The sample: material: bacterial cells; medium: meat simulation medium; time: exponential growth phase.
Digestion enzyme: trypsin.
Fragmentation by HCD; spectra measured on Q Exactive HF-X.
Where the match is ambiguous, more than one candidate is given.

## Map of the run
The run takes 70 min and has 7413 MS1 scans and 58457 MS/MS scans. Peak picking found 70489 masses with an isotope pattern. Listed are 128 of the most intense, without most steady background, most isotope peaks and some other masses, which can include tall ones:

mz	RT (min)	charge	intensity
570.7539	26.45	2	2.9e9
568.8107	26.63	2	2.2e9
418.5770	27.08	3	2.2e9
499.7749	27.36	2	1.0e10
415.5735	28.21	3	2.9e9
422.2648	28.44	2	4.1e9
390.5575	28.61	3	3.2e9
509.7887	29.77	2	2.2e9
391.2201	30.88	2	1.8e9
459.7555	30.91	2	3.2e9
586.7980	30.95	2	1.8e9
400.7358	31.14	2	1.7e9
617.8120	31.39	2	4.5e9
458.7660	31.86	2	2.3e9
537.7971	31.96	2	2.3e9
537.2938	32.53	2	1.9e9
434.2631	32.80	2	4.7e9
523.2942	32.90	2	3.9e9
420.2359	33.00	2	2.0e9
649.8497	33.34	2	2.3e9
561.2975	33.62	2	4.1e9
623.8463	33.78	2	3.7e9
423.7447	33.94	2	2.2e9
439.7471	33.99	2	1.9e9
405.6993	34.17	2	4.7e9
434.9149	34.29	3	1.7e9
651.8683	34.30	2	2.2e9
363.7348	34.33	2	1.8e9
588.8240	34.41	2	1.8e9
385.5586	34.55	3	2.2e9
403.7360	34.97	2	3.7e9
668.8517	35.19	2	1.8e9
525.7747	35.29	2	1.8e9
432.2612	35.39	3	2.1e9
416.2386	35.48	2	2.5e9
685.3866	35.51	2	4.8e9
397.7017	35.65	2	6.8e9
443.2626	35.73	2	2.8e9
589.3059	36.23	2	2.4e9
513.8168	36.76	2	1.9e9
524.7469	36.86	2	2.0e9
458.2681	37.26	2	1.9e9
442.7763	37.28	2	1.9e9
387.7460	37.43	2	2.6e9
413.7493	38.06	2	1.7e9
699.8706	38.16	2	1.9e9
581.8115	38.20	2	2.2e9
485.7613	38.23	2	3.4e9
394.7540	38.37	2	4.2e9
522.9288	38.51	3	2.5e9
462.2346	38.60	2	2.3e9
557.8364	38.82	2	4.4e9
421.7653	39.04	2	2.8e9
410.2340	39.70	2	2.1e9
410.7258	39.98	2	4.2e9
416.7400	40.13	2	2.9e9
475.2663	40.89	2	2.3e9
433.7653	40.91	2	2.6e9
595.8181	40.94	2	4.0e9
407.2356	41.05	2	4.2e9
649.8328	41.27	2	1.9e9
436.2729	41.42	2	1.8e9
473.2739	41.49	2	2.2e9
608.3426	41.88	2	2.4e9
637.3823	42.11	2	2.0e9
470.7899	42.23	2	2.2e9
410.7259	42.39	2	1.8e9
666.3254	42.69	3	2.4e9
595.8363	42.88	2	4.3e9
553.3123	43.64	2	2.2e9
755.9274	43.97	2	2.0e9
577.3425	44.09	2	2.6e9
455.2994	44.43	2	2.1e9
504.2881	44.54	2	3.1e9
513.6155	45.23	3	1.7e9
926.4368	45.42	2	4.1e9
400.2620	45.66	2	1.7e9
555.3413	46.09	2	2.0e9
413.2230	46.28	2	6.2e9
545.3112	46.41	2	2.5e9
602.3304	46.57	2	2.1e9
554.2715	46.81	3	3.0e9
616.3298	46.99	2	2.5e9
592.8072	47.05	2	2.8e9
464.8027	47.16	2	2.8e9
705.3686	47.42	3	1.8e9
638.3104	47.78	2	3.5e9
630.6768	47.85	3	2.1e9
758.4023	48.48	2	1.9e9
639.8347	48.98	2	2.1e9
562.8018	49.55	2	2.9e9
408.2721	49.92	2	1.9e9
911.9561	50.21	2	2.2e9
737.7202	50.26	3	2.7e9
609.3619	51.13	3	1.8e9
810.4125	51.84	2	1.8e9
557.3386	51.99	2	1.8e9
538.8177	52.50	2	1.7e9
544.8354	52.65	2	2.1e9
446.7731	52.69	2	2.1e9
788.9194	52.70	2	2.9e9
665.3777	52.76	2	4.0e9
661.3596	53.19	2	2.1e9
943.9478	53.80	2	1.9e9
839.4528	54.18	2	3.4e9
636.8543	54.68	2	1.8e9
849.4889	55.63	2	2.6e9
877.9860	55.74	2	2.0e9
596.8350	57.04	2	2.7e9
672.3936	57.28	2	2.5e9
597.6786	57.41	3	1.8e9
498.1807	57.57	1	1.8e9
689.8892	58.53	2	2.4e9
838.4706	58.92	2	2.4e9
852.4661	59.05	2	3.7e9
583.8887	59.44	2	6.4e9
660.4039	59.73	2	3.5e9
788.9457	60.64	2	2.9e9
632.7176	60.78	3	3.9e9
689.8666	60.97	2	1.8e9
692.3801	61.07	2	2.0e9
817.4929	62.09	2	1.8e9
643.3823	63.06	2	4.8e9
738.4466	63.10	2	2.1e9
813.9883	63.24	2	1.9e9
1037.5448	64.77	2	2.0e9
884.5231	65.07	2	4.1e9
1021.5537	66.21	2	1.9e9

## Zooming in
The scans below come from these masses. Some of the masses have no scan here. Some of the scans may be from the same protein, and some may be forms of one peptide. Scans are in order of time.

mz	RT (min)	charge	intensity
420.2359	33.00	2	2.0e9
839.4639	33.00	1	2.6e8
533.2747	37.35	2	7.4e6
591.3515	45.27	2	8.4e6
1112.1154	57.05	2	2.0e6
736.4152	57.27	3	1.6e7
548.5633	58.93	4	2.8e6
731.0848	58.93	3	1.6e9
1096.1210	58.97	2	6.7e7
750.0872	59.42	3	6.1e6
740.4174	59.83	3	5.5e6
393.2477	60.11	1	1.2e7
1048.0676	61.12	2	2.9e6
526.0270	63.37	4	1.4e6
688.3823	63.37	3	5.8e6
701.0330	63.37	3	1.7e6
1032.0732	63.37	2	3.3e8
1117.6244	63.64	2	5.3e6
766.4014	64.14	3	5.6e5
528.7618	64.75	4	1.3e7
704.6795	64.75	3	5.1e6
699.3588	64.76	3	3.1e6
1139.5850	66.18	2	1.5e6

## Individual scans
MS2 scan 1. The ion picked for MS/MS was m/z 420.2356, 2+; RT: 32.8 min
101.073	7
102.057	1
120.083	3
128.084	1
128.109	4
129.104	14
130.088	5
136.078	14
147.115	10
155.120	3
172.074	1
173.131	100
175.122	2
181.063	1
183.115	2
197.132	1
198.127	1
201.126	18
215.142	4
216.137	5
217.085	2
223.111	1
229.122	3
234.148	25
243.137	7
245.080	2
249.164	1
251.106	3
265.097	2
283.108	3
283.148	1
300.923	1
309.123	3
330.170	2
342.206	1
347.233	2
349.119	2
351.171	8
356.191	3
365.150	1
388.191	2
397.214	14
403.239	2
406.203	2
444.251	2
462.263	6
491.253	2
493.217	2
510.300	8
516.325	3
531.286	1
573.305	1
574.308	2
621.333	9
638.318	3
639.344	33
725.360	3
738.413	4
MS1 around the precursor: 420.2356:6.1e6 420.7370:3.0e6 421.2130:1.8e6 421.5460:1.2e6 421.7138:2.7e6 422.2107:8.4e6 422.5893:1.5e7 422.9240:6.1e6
Peptide call: TVELYSK
ID confidence: 99%
Matched peaks: 173.131: a2, 639.344: y5, 234.148: y2, 201.126: b2, 397.214: y3, 136.078: Y immonium, 129.104: y1-H2O, 147.115: y1, 621.333: y5-H2O, 510.300: y4, 243.137: int(EL), 216.137: y2-H2O, 130.088: y1-NH3, 738.413: y6, 215.142: int(EL-CO), 229.122: int(VE), 251.106: int(YS), 406.203: int(ELY), 388.191: int(ELY-H2O), 183.115: b2-H2O, 330.170: b3, 223.111: int(YS-CO), 342.206: int(VEL), 102.057: E immonium

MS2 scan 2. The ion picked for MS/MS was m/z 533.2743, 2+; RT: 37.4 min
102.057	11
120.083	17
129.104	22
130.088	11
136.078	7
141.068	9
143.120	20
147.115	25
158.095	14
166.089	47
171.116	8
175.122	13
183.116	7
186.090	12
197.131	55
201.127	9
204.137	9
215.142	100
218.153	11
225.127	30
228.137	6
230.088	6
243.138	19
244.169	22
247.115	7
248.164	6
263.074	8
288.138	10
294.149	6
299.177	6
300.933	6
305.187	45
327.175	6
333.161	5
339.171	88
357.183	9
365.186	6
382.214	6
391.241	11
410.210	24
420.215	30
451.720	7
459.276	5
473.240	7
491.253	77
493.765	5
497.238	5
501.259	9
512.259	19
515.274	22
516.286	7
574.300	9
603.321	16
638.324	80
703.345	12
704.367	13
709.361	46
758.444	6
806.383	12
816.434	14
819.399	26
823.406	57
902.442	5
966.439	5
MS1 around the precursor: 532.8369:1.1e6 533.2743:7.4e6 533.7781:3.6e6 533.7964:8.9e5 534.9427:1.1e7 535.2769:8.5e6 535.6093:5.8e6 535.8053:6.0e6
Peptide call: ELNAFADGTK
ID confidence: 99%
Matched peaks: 215.142: a2, 339.171: b3-H2O, 638.324: y6, 491.253: y5, 823.406: y8, 709.361: y7, 305.187: y3, 420.215: y4, 225.127: b2-H2O, 147.115: y1, 410.210: b4-H2O, 129.104: y1-H2O, 243.138: b2, 120.083: F immonium, 158.095: int(NA-CO), 806.383: y8-NH3, 186.090: int(NA), 102.057: a1, 130.088: y1-NH3, 357.183: b3, 473.240: y5-H2O, 248.164: y2, 228.137: int(LN), 299.177: int(LNA), 333.161: int(NAF)

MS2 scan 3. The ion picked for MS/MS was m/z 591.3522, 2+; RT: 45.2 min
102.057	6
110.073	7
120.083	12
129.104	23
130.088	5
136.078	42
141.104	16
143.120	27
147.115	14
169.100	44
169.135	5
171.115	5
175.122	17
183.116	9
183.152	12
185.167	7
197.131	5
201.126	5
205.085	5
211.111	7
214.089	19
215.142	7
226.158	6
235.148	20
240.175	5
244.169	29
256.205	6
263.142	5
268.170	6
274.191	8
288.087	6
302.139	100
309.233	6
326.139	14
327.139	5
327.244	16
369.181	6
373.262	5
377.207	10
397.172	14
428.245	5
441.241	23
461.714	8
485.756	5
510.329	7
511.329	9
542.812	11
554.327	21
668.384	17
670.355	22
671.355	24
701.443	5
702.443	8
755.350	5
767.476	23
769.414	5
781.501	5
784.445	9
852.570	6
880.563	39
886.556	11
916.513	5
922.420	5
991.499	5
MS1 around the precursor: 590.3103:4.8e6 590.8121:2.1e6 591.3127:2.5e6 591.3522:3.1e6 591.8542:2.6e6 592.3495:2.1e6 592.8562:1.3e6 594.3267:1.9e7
Peptide call: KVVPITEIPAD
ID confidence: 70%
Alternatives: anything else (30%)
Matched peaks: 302.139: y3, 880.563: b8, 767.476: b7, 441.241: int(PITE), 554.327: int(PITEI), 327.244: b3, 852.570: a8, 309.233: b3-H2O, 102.057: E immonium, 205.085: y2

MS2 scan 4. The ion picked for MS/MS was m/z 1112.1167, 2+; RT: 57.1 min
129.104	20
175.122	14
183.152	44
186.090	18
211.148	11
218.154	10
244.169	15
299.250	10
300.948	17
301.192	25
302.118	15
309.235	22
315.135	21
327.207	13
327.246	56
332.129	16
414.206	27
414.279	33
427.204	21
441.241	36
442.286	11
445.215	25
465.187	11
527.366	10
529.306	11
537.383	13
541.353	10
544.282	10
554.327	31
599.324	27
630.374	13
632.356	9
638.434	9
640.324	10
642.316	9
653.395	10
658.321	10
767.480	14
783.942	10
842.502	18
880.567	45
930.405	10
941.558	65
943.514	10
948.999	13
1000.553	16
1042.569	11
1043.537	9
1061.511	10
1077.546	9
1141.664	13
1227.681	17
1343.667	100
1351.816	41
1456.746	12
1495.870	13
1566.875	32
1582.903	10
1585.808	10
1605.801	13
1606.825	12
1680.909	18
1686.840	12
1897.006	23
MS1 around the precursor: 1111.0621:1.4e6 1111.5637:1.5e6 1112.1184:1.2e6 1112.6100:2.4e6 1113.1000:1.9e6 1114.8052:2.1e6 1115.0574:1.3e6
Peptide call: KVVPITEIPADW(+31.99)EALDIGPK
ID confidence: 35%
Alternatives: anything else (65%)
Matched peaks: 1343.667: y12, 327.246: b3, 880.567: b8, 441.241: int(PITE), 414.279: y4, 554.327: int(PITEI), 301.192: y3, 1897.006: y17, 309.235: b3-H2O, 129.104: y1-H2O, 244.169: y2, 767.480: b7, 537.383: b5, 948.999: y17²⁺, 1456.746: y13, 1686.840: y15, 211.148: b2-NH3, 529.306: y5, 1585.808: y14, 299.250: a3, 638.434: b6

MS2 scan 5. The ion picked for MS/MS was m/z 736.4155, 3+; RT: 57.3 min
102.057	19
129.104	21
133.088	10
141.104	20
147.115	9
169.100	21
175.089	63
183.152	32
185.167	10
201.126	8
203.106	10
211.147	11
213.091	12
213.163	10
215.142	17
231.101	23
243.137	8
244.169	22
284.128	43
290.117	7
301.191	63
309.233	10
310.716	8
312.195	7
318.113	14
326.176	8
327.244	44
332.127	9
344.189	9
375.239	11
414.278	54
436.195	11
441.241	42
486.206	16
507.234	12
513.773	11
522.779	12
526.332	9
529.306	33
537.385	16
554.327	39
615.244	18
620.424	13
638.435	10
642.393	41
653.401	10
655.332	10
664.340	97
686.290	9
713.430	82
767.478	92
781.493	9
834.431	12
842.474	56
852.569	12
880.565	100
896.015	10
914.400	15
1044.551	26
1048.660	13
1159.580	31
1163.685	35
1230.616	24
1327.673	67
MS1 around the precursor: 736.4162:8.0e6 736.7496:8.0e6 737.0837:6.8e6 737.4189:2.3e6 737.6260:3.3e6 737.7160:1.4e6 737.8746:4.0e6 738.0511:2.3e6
Peptide call: KVVPITEIPADW(+15.99)EALDIGPK
ID confidence: 90%
Matched peaks: 880.565: b8, 664.340: y12²⁺, 767.478: b7, 713.430: y7, 1327.673: y12, 301.191: y3, 842.474: y8, 414.278: y4, 327.244: b3, 284.128: int(PAD), 441.241: int(PITE), 642.393: y6, 554.327: int(PITEI), 1163.685: b11, 529.306: y5, 1159.580: y10, 1044.551: y9, 1230.616: y11, 231.101: int(TE), 244.169: y2, 169.100: int(PA), 129.104: y1-H2O, 141.104: int(PA-CO), 102.057: E immonium, 215.142: int(IT), 486.206: int(PADW(+15.99)), 537.385: b5, 318.113: int(DW(+15.99)), 620.424: b6-H2O, 1048.660: b10, 522.779: y9²⁺, 852.569: a8, 213.091: int(TE-H2O), 375.239: b7-H2O²⁺, 513.773: y9-H2O²⁺, 211.147: b2-NH3, 203.106: int(TE-CO), 309.233: b3-H2O, 655.332: y12-H2O²⁺, 638.435: b6, 332.127: int(W(+15.99)E), 147.115: y1, 686.290: int(PADW(+15.99)EA), 344.189: int(ITE), 243.137: int(EI), 310.716: b6-H2O²⁺, 326.176: int(ITE-H2O), 312.195: int(PIT), 290.117: int(DW(+15.99)-CO)

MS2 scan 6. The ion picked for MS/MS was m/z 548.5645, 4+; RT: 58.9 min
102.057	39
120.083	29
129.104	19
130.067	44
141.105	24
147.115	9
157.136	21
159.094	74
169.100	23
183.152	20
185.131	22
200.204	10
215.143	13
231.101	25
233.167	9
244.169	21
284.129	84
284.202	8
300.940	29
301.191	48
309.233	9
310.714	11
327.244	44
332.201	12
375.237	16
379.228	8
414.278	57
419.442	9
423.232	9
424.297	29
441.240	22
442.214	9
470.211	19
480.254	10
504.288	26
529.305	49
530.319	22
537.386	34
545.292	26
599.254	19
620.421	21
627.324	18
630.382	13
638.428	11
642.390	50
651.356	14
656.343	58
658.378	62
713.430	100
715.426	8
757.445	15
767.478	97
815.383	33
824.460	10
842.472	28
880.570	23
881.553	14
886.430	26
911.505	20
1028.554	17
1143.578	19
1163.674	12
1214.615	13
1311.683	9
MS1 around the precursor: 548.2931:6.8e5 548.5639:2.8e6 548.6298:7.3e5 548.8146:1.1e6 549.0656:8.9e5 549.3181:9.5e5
Against scan 5, the neutral mass is about 16.00 Da lighter. Recurring here: that scan's y1, y2, y3, y4, y5, y6, y7 and y8. Shifted by that mass, divided by the ion's charge: that scan's y9 to 1028.554, y10 to 1143.578, y11 to 1214.615, y12 to 1311.683, y12²⁺ to 656.343.
Peptide call: KVVPITEIPADWEALDIGPK
ID confidence: 99%
Matched peaks: 713.430: y7, 767.478: b7, 284.129: int(PAD), 159.094: W immonium, 656.343: y12²⁺, 414.278: y4, 642.390: y6, 529.305: y5, 301.191: y3, 327.244: b3, 102.057: E immonium, 537.386: b5, 424.297: b4, 842.472: y8, 231.101: int(TE), 141.105: int(PA-CO), 169.100: int(PA), 880.570: b8, 185.131: int(AL), 441.240: int(PITE), 244.169: y2, 620.421: b6-H2O, 157.136: int(AL-CO), 1143.578: y10, 129.104: y1-H2O, 599.254: int(PADWE), 470.211: int(PADW), 1028.554: y9, 375.237: b7-H2O²⁺, 215.143: int(IT), 1214.615: y11, 1163.674: b11, 638.428: b6, 310.714: b6-H2O²⁺, 824.460: y8-H2O, 309.233: b3-H2O, 147.115: y1, 1311.683: y12

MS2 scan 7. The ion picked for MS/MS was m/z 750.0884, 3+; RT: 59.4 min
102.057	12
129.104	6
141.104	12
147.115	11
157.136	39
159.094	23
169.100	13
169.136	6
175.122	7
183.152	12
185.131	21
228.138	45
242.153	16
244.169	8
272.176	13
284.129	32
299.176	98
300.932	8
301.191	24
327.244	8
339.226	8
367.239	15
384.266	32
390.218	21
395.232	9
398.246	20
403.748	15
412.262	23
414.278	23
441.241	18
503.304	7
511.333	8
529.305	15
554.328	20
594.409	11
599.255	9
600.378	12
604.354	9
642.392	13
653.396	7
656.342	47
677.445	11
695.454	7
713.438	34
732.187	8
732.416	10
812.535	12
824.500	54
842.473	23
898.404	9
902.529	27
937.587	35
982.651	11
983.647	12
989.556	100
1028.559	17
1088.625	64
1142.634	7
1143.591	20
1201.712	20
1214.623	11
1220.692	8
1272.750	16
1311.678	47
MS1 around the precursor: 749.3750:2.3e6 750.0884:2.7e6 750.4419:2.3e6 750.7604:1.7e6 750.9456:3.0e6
Compared with scan 6, this peptide measures about 57.01 Da heavier. Recurring here: scan 6's y5, y6, y8, y9, y10, y11, y12 and y12²⁺. Moved by the same mass: that scan's b3 to 384.266, b5 to 594.409, b6 to 695.454, b7 to 824.500, b8 to 937.587.
Peptide call: (+57.02)-KVVPITEIPADWEALDIGPK
ID confidence: 70%
Alternatives: anything else (30%)
Matched peaks: 824.500: b7, 1311.678: y12, 656.342: y12²⁺, 157.136: int(AL-CO), 937.587: b8, 384.266: b3, 284.129: int(PAD), 301.191: y3, 414.278: y4, 159.094: W immonium, 842.473: y8, 185.131: int(AL), 1143.591: y10, 554.328: int(PITEI), 441.241: int(PITE), 1028.559: y9, 367.239: b3-NH3, 403.748: b7-H2O²⁺, 529.305: y5, 169.100: int(PA), 642.392: y6, 102.057: E immonium, 141.104: int(PA-CO), 677.445: b6-H2O, 1214.623: y11, 147.115: y1, 594.409: b5, 599.255: int(PADWE), 339.226: b6-H2O²⁺, 244.169: y2, 695.454: b6, 129.104: y1-H2O

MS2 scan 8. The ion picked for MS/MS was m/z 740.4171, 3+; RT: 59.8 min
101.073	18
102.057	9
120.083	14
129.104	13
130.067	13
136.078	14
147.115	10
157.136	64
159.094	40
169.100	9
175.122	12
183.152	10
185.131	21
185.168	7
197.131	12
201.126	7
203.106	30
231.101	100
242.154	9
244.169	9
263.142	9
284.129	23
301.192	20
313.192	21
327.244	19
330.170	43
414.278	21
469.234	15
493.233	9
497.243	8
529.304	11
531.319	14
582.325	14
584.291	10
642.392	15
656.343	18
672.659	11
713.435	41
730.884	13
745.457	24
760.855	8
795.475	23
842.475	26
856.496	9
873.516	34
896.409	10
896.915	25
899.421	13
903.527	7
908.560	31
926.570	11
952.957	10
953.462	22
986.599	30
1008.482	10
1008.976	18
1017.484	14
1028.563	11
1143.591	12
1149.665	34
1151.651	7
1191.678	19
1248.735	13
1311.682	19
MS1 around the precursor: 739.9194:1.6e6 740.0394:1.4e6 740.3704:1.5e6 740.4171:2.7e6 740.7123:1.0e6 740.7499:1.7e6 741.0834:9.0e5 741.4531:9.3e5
Compared with scan 6, the neutral mass is about 28.00 Da heavier. Recurring here: scan 6's y5, y6, y7, y8, y9, y10, y12 and y12²⁺. Moved by the same mass: scan 6's b7 to 795.475, b8 to 908.560, b11 to 1191.678.
Peptide call: KVVPIT(+27.99)EIPADWEALDIGPK
ID confidence: 85%
Alternatives: anything else (15%)
Matched peaks: 713.435: y7, 159.094: W immonium, 908.560: b8, 842.475: y8, 284.129: int(PAD), 795.475: b7, 414.278: y4, 301.192: y3, 1311.682: y12, 327.244: b3, 1191.678: b11, 656.343: y12²⁺, 642.392: y6, 469.234: int(PIT(+27.99)E), 582.325: int(PIT(+27.99)EI), 129.104: y1-H2O, 1143.591: y10, 529.304: y5, 1028.563: y9, 147.115: y1, 102.057: E immonium, 244.169: y2

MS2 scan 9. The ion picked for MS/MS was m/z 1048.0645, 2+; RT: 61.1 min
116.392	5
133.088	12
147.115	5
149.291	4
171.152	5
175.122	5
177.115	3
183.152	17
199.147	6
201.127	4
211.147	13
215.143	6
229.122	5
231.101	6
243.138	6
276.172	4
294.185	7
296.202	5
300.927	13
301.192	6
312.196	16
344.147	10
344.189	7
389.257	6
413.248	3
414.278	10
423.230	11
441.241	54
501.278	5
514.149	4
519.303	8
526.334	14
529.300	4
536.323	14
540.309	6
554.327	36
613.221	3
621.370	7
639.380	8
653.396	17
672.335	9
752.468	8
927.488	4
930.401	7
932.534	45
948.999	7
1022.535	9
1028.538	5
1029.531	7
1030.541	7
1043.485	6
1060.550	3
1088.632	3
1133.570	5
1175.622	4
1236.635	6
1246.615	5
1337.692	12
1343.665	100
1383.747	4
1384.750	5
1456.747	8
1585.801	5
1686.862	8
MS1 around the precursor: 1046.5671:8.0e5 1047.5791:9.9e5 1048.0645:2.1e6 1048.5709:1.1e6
Relative to scan 6, this peptide measures about 96.11 Da lighter. Recurring here: scan 6's y1, y3 and y4.
Peptide call: VVPITEIPADW(+31.99)EALDIGPK
ID confidence: 85%
Alternatives: anything else (15%)
Matched peaks: 1343.665: y12, 441.241: int(PITE), 554.327: int(PITEI), 312.196: int(PIT), 414.278: y4, 672.335: y12²⁺, 752.468: b7, 1456.747: y13, 639.380: b6, 1686.862: y15, 294.185: int(PIT-H2O), 948.999: y17²⁺, 621.370: b6-H2O, 344.189: int(ITE), 301.192: y3, 199.147: b2, 171.152: a2, 1585.801: y14, 1246.615: y11, 147.115: y1, 296.202: b3, 1060.550: y9, 413.248: int(ALDI)

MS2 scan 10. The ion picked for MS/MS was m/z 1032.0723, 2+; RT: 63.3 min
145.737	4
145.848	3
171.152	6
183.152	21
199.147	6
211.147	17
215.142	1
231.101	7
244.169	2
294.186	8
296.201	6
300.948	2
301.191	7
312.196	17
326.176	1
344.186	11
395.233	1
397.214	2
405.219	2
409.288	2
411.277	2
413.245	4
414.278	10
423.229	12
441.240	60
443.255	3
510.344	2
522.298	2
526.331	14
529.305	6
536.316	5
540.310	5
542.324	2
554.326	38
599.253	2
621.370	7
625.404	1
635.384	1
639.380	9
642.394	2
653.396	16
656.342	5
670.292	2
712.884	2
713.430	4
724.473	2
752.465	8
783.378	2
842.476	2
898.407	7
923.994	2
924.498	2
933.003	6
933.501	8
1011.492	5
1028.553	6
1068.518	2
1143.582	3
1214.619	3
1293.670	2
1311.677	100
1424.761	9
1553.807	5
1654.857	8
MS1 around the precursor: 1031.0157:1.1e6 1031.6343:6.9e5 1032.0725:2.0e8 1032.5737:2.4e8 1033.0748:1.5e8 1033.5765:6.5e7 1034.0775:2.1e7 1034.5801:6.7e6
Against scan 9, the neutral mass is about 31.98 Da lighter. The peaks in common include that scan's b2, b3, b6, b7, y3 and y4. Shifted by that mass, divided by the ion's charge: scan 9's y9 to 1028.553, y11 to 1214.619, y12 to 1311.677, y12²⁺ to 656.342, y13 to 1424.761.
Peptide call: VVPITEIPADWEALDIGPK
ID confidence: 99%
Matched peaks: 1311.677: y12, 441.240: int(PITE), 554.326: int(PITEI), 183.152: int(PI-CO), 312.196: int(PIT), 211.147: int(PI), 344.186: int(ITE), 414.278: y4, 1424.761: y13, 639.380: b6, 752.465: b7, 294.186: int(PIT-H2O), 933.501: y17²⁺ isotope, 1654.857: y15, 231.101: int(TE), 301.191: y3, 621.370: b6-H2O, 171.152: a2, 1028.553: y9, 296.201: b3, 529.305: y5, 199.147: b2, 933.003: y17²⁺, 656.342: y12²⁺, 1553.807: y14, 713.430: y7, 413.245: int(ALDI), 1143.582: y10, 1214.619: y11, 842.476: y8, 642.394: y6, 397.214: int(IPAD), 924.498: y17-H2O²⁺ isotope, 409.288: b4, 670.292: int(PADWEA), 244.169: y2, 724.473: a7, 712.884: y13²⁺, 1293.670: y12-H2O, 599.253: int(PADWE), 923.994: y17-H2O²⁺, 215.142: int(IT), 326.176: int(ITE-H2O)

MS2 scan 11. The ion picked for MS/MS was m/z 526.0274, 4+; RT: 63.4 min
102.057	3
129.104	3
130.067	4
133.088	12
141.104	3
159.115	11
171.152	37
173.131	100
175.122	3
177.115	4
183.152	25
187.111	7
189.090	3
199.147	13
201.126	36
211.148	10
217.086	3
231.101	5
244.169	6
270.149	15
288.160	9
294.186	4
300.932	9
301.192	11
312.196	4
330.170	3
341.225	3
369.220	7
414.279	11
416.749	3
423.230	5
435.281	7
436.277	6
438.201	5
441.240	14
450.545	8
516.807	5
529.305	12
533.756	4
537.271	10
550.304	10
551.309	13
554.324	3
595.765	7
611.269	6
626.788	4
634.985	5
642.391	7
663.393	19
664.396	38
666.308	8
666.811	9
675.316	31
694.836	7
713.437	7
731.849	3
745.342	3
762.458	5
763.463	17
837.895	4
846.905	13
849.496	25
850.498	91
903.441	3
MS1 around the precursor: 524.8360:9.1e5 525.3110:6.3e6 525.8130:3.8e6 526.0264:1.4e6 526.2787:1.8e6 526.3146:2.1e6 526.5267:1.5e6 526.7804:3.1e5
Against scan 10, this peptide measures about 37.95 Da heavier. Shared peaks include that scan's b2, y2, y3, y4, y5 and y6. Moved by the same mass, divided by the ion's charge: scan 10's y12²⁺ to 675.316.
Peptide call: VVPITEIPADWEALDIGPK with a calcium ion in place of two protons (+37.947 Da); the site is not settled
ID confidence: 90%
Matched peaks: 171.152: a2, 675.316: y12²⁺, 441.240: int(PITE), 846.905: y15²⁺, 199.147: b2, 529.305: y5, 301.192: y3, 414.279: y4, 666.811: y12-H2O²⁺ isotope, 666.308: y12-H2O²⁺, 642.391: y6, 244.169: y2, 294.186: int(PIT-H2O), 626.788: y11²⁺, 533.756: y9²⁺, 837.895: y15-H2O²⁺, 312.196: int(PIT), 102.057: E immonium, 554.324: int(PITEI), 903.441: y16²⁺, 129.104: y1-H2O

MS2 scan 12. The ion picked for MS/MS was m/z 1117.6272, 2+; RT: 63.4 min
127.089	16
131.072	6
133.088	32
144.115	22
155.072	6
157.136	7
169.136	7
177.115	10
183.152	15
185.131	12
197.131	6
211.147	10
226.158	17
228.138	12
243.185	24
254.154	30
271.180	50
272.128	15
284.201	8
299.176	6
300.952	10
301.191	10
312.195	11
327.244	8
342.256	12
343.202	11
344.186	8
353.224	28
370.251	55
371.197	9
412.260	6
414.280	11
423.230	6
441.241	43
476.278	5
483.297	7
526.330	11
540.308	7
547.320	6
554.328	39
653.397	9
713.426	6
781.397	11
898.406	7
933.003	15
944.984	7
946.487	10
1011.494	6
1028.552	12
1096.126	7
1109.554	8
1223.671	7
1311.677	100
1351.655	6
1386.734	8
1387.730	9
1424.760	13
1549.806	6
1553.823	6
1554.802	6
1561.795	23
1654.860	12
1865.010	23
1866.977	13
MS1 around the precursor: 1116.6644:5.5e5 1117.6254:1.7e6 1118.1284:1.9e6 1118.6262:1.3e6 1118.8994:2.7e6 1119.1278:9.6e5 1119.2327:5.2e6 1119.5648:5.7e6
Peptide call: K(+43.01)VVPITEIPADWEALDIGPK
ID confidence: 20%
Alternatives: (+43.01)-KVVPITEIPADWEALDIGPK (20%); anything else (60%)
Matched peaks, taking the likeliest candidate: 1311.677: y12, 370.251: b3, 271.180: b2, 441.241: int(PITE), 554.328: int(PITEI), 254.154: b2-NH3, 353.224: b3-NH3, 243.185: a2, 1865.010: y17, 144.115: a1, 226.158: y2-H2O, 183.152: int(PI-CO), 933.003: y17²⁺, 1424.760: y13, 1654.860: y15, 342.256: a3, 185.131: int(AL), 1028.552: y9, 312.195: int(PIT), 414.280: y4, 211.147: int(PI), 301.191: y3, 344.186: int(ITE), 157.136: int(AL-CO), 169.136: int(VP-CO), 713.426: y7, 197.131: int(VP)

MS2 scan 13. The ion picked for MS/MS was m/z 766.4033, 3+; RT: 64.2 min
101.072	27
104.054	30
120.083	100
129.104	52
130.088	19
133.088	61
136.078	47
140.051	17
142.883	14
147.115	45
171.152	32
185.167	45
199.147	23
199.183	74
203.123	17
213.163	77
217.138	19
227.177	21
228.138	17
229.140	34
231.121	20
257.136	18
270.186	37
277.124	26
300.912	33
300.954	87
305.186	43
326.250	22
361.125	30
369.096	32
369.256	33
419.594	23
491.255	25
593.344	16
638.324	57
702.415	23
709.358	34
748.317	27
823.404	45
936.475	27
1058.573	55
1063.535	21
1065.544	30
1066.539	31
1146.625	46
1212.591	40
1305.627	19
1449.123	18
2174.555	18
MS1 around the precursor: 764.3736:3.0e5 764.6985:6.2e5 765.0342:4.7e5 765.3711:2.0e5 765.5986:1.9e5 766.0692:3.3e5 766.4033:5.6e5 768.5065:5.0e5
Peptide call: LVIWNGPM(+15.99)GVFELNAFADGTK with an M+2 precursor
ID confidence: 65%
Alternatives: LVIW(+15.99)NGPMGVFELNAFADGTK with an M+2 precursor (25%)
Matched peaks, taking the likeliest candidate: 120.083: F immonium, 213.163: b2, 638.324: y6, 129.104: y1-H2O, 185.167: a2, 823.404: y8, 147.115: y1, 305.186: y3, 1212.591: y11, 709.358: y7, 1066.539: b10-NH3, 1065.544: y10, 104.054: M immonium, 936.475: y9, 491.255: y5, 326.250: b3, 130.088: y1-NH3

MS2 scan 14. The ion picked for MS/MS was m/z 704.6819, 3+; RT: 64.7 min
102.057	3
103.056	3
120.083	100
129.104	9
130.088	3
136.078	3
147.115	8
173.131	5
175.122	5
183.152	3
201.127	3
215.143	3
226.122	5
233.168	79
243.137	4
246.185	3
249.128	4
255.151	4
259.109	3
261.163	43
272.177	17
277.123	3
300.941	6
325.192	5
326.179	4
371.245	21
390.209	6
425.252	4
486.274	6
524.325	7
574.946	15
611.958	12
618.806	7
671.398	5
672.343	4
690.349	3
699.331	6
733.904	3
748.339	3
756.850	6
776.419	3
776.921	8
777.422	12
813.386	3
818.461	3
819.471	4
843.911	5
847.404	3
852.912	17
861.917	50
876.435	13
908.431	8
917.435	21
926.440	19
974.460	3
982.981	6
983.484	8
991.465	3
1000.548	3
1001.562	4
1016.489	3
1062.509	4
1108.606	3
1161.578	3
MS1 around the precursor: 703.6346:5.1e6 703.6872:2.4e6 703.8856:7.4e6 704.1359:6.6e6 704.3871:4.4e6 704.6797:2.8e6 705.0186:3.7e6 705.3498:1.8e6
Peptide call: FLEPIDVVVADGFGEDVPR + a calcium ion in place of two protons (+37.947 Da) (site open)
ID confidence: 90%
Matched peaks: 120.083: F immonium, 233.168: a2, 861.917: y16²⁺, 261.163: b2, 917.435: y17-H2O²⁺, 371.245: y3, 926.440: y17²⁺, 272.177: y2, 852.912: y16-H2O²⁺, 574.946: y16³⁺, 876.435: y8, 983.484: y18²⁺ isotope, 390.209: b3, 982.981: y18²⁺, 756.850: y14²⁺, 486.274: y4, 175.122: y1, 243.137: int(LE), 672.343: y6, 1062.509: y10, 255.151: y2-NH3, 991.465: y9, 813.386: y15²⁺, 102.057: E immonium, 974.460: y18-NH3²⁺, 1161.578: y11, 215.143: int(LE-CO), 748.339: y14-NH3²⁺

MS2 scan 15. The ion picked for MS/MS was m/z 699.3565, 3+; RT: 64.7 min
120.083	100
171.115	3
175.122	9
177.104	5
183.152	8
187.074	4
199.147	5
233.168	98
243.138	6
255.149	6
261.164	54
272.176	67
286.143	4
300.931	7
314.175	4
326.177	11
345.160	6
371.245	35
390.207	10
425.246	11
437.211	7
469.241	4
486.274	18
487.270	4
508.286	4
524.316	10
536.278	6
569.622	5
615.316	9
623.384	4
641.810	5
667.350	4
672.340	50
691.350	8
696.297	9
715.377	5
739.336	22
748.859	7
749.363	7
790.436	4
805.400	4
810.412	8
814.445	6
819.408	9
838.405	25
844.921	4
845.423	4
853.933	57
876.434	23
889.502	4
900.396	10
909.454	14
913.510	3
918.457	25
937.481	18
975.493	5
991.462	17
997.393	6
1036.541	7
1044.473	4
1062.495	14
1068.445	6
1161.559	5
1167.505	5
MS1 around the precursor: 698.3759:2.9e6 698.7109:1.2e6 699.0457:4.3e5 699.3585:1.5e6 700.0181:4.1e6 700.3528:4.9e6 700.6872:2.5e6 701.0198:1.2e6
Peptide call: unknown

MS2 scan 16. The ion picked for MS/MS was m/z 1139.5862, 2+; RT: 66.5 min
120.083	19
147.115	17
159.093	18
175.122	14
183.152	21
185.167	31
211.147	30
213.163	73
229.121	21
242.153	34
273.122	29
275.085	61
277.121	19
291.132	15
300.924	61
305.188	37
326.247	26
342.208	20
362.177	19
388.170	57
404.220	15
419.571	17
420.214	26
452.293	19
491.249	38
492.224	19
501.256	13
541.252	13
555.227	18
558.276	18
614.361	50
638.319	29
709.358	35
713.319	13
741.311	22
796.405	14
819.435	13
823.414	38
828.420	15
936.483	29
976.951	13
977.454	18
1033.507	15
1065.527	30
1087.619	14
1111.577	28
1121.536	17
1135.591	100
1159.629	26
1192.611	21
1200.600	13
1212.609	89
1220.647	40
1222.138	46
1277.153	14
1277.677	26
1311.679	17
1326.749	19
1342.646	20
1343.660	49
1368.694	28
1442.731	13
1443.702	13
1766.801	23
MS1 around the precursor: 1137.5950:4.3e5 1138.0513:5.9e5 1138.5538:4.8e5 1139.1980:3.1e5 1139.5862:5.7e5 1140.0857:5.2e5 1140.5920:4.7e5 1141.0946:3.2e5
Relative to scan 2, this peptide measures about 1212.62 Da heavier. The peaks in common include that scan's y1, y3, y4, y5, y6, y7 and y8.
Peptide call: LVIWN(-17.03)GPM(+15.99)GVFELNAFADGTK
ID confidence: 70%
Alternatives: anything else (30%)
Matched peaks: 1212.609: y11, 213.163: b2, 823.414: y8, 491.249: y5, 305.188: y3, 709.358: y7, 185.167: a2, 1065.527: y10, 638.319: y6, 936.483: y9, 1368.694: y13, 326.247: b3, 420.214: y4, 1766.801: y17, 1342.646: b12, 120.083: F immonium, 977.454: y18²⁺ isotope, 159.093: W immonium, 147.115: y1, 1311.679: y12, 1033.507: y19²⁺, 976.951: y18²⁺

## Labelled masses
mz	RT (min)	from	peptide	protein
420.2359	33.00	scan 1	TVELYSK	pgk
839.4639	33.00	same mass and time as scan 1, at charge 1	TVELYSK	pgk
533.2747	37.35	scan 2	ELNAFADGTK	pgk
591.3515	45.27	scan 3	KVVPITEIPAD (uncertain)	pgk, if the peptide is right
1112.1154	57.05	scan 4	KVVPITEIPADW(+31.99)EALDIGPK (only a guess)	pgk, if the peptide is right
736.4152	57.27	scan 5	KVVPITEIPADW(+15.99)EALDIGPK	pgk
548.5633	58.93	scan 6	KVVPITEIPADWEALDIGPK	pgk
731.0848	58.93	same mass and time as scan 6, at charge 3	KVVPITEIPADWEALDIGPK	pgk
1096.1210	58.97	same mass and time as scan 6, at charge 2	KVVPITEIPADWEALDIGPK	pgk
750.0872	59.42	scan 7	(+57.02)-KVVPITEIPADWEALDIGPK (uncertain)	pgk, if the peptide is right
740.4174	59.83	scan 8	KVVPIT(+27.99)EIPADWEALDIGPK	pgk
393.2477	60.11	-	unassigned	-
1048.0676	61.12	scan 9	VVPITEIPADW(+31.99)EALDIGPK	pgk
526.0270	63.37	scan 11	VVPITEIPADWEALDIGPK + a calcium ion in place of two protons (+37.947 Da) (site open)	pgk
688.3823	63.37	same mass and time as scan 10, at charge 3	VVPITEIPADWEALDIGPK	pgk
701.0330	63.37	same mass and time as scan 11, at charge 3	VVPITEIPADWEALDIGPK + a calcium ion in place of two protons (+37.947 Da) (site open)	pgk
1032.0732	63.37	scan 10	VVPITEIPADWEALDIGPK	pgk
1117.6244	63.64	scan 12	K(+43.01)VVPITEIPADWEALDIGPK (only a guess)	pgk, if the peptide is right
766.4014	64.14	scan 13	LVIWNGPM(+15.99)GVFELNAFADGTK with an M+2 precursor (site uncertain)	pgk
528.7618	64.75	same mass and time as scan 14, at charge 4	FLEPIDVVVADGFGEDVPR with a calcium ion in place of two protons (+37.947 Da) (unlocalised)	pgk
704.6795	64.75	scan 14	FLEPIDVVVADGFGEDVPR, carrying a calcium ion in place of two protons (+37.947 Da) at an undetermined site	pgk
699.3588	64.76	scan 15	unassigned	-
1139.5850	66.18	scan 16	LVIWN(-17.03)GPM(+15.99)GVFELNAFADGTK (uncertain)	pgk, if the peptide is right

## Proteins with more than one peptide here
- Scans 1, 2, 5, 6, 8, 9, 10, 11, 13 and 14: 6 peptides of Phosphoglycerate kinase (pgk, A0A1D2KJJ8). These scans cover residues 260-305 and 312-332 of its 393 residues. Scans 3, 4, 7, 12 and 16 may belong here too.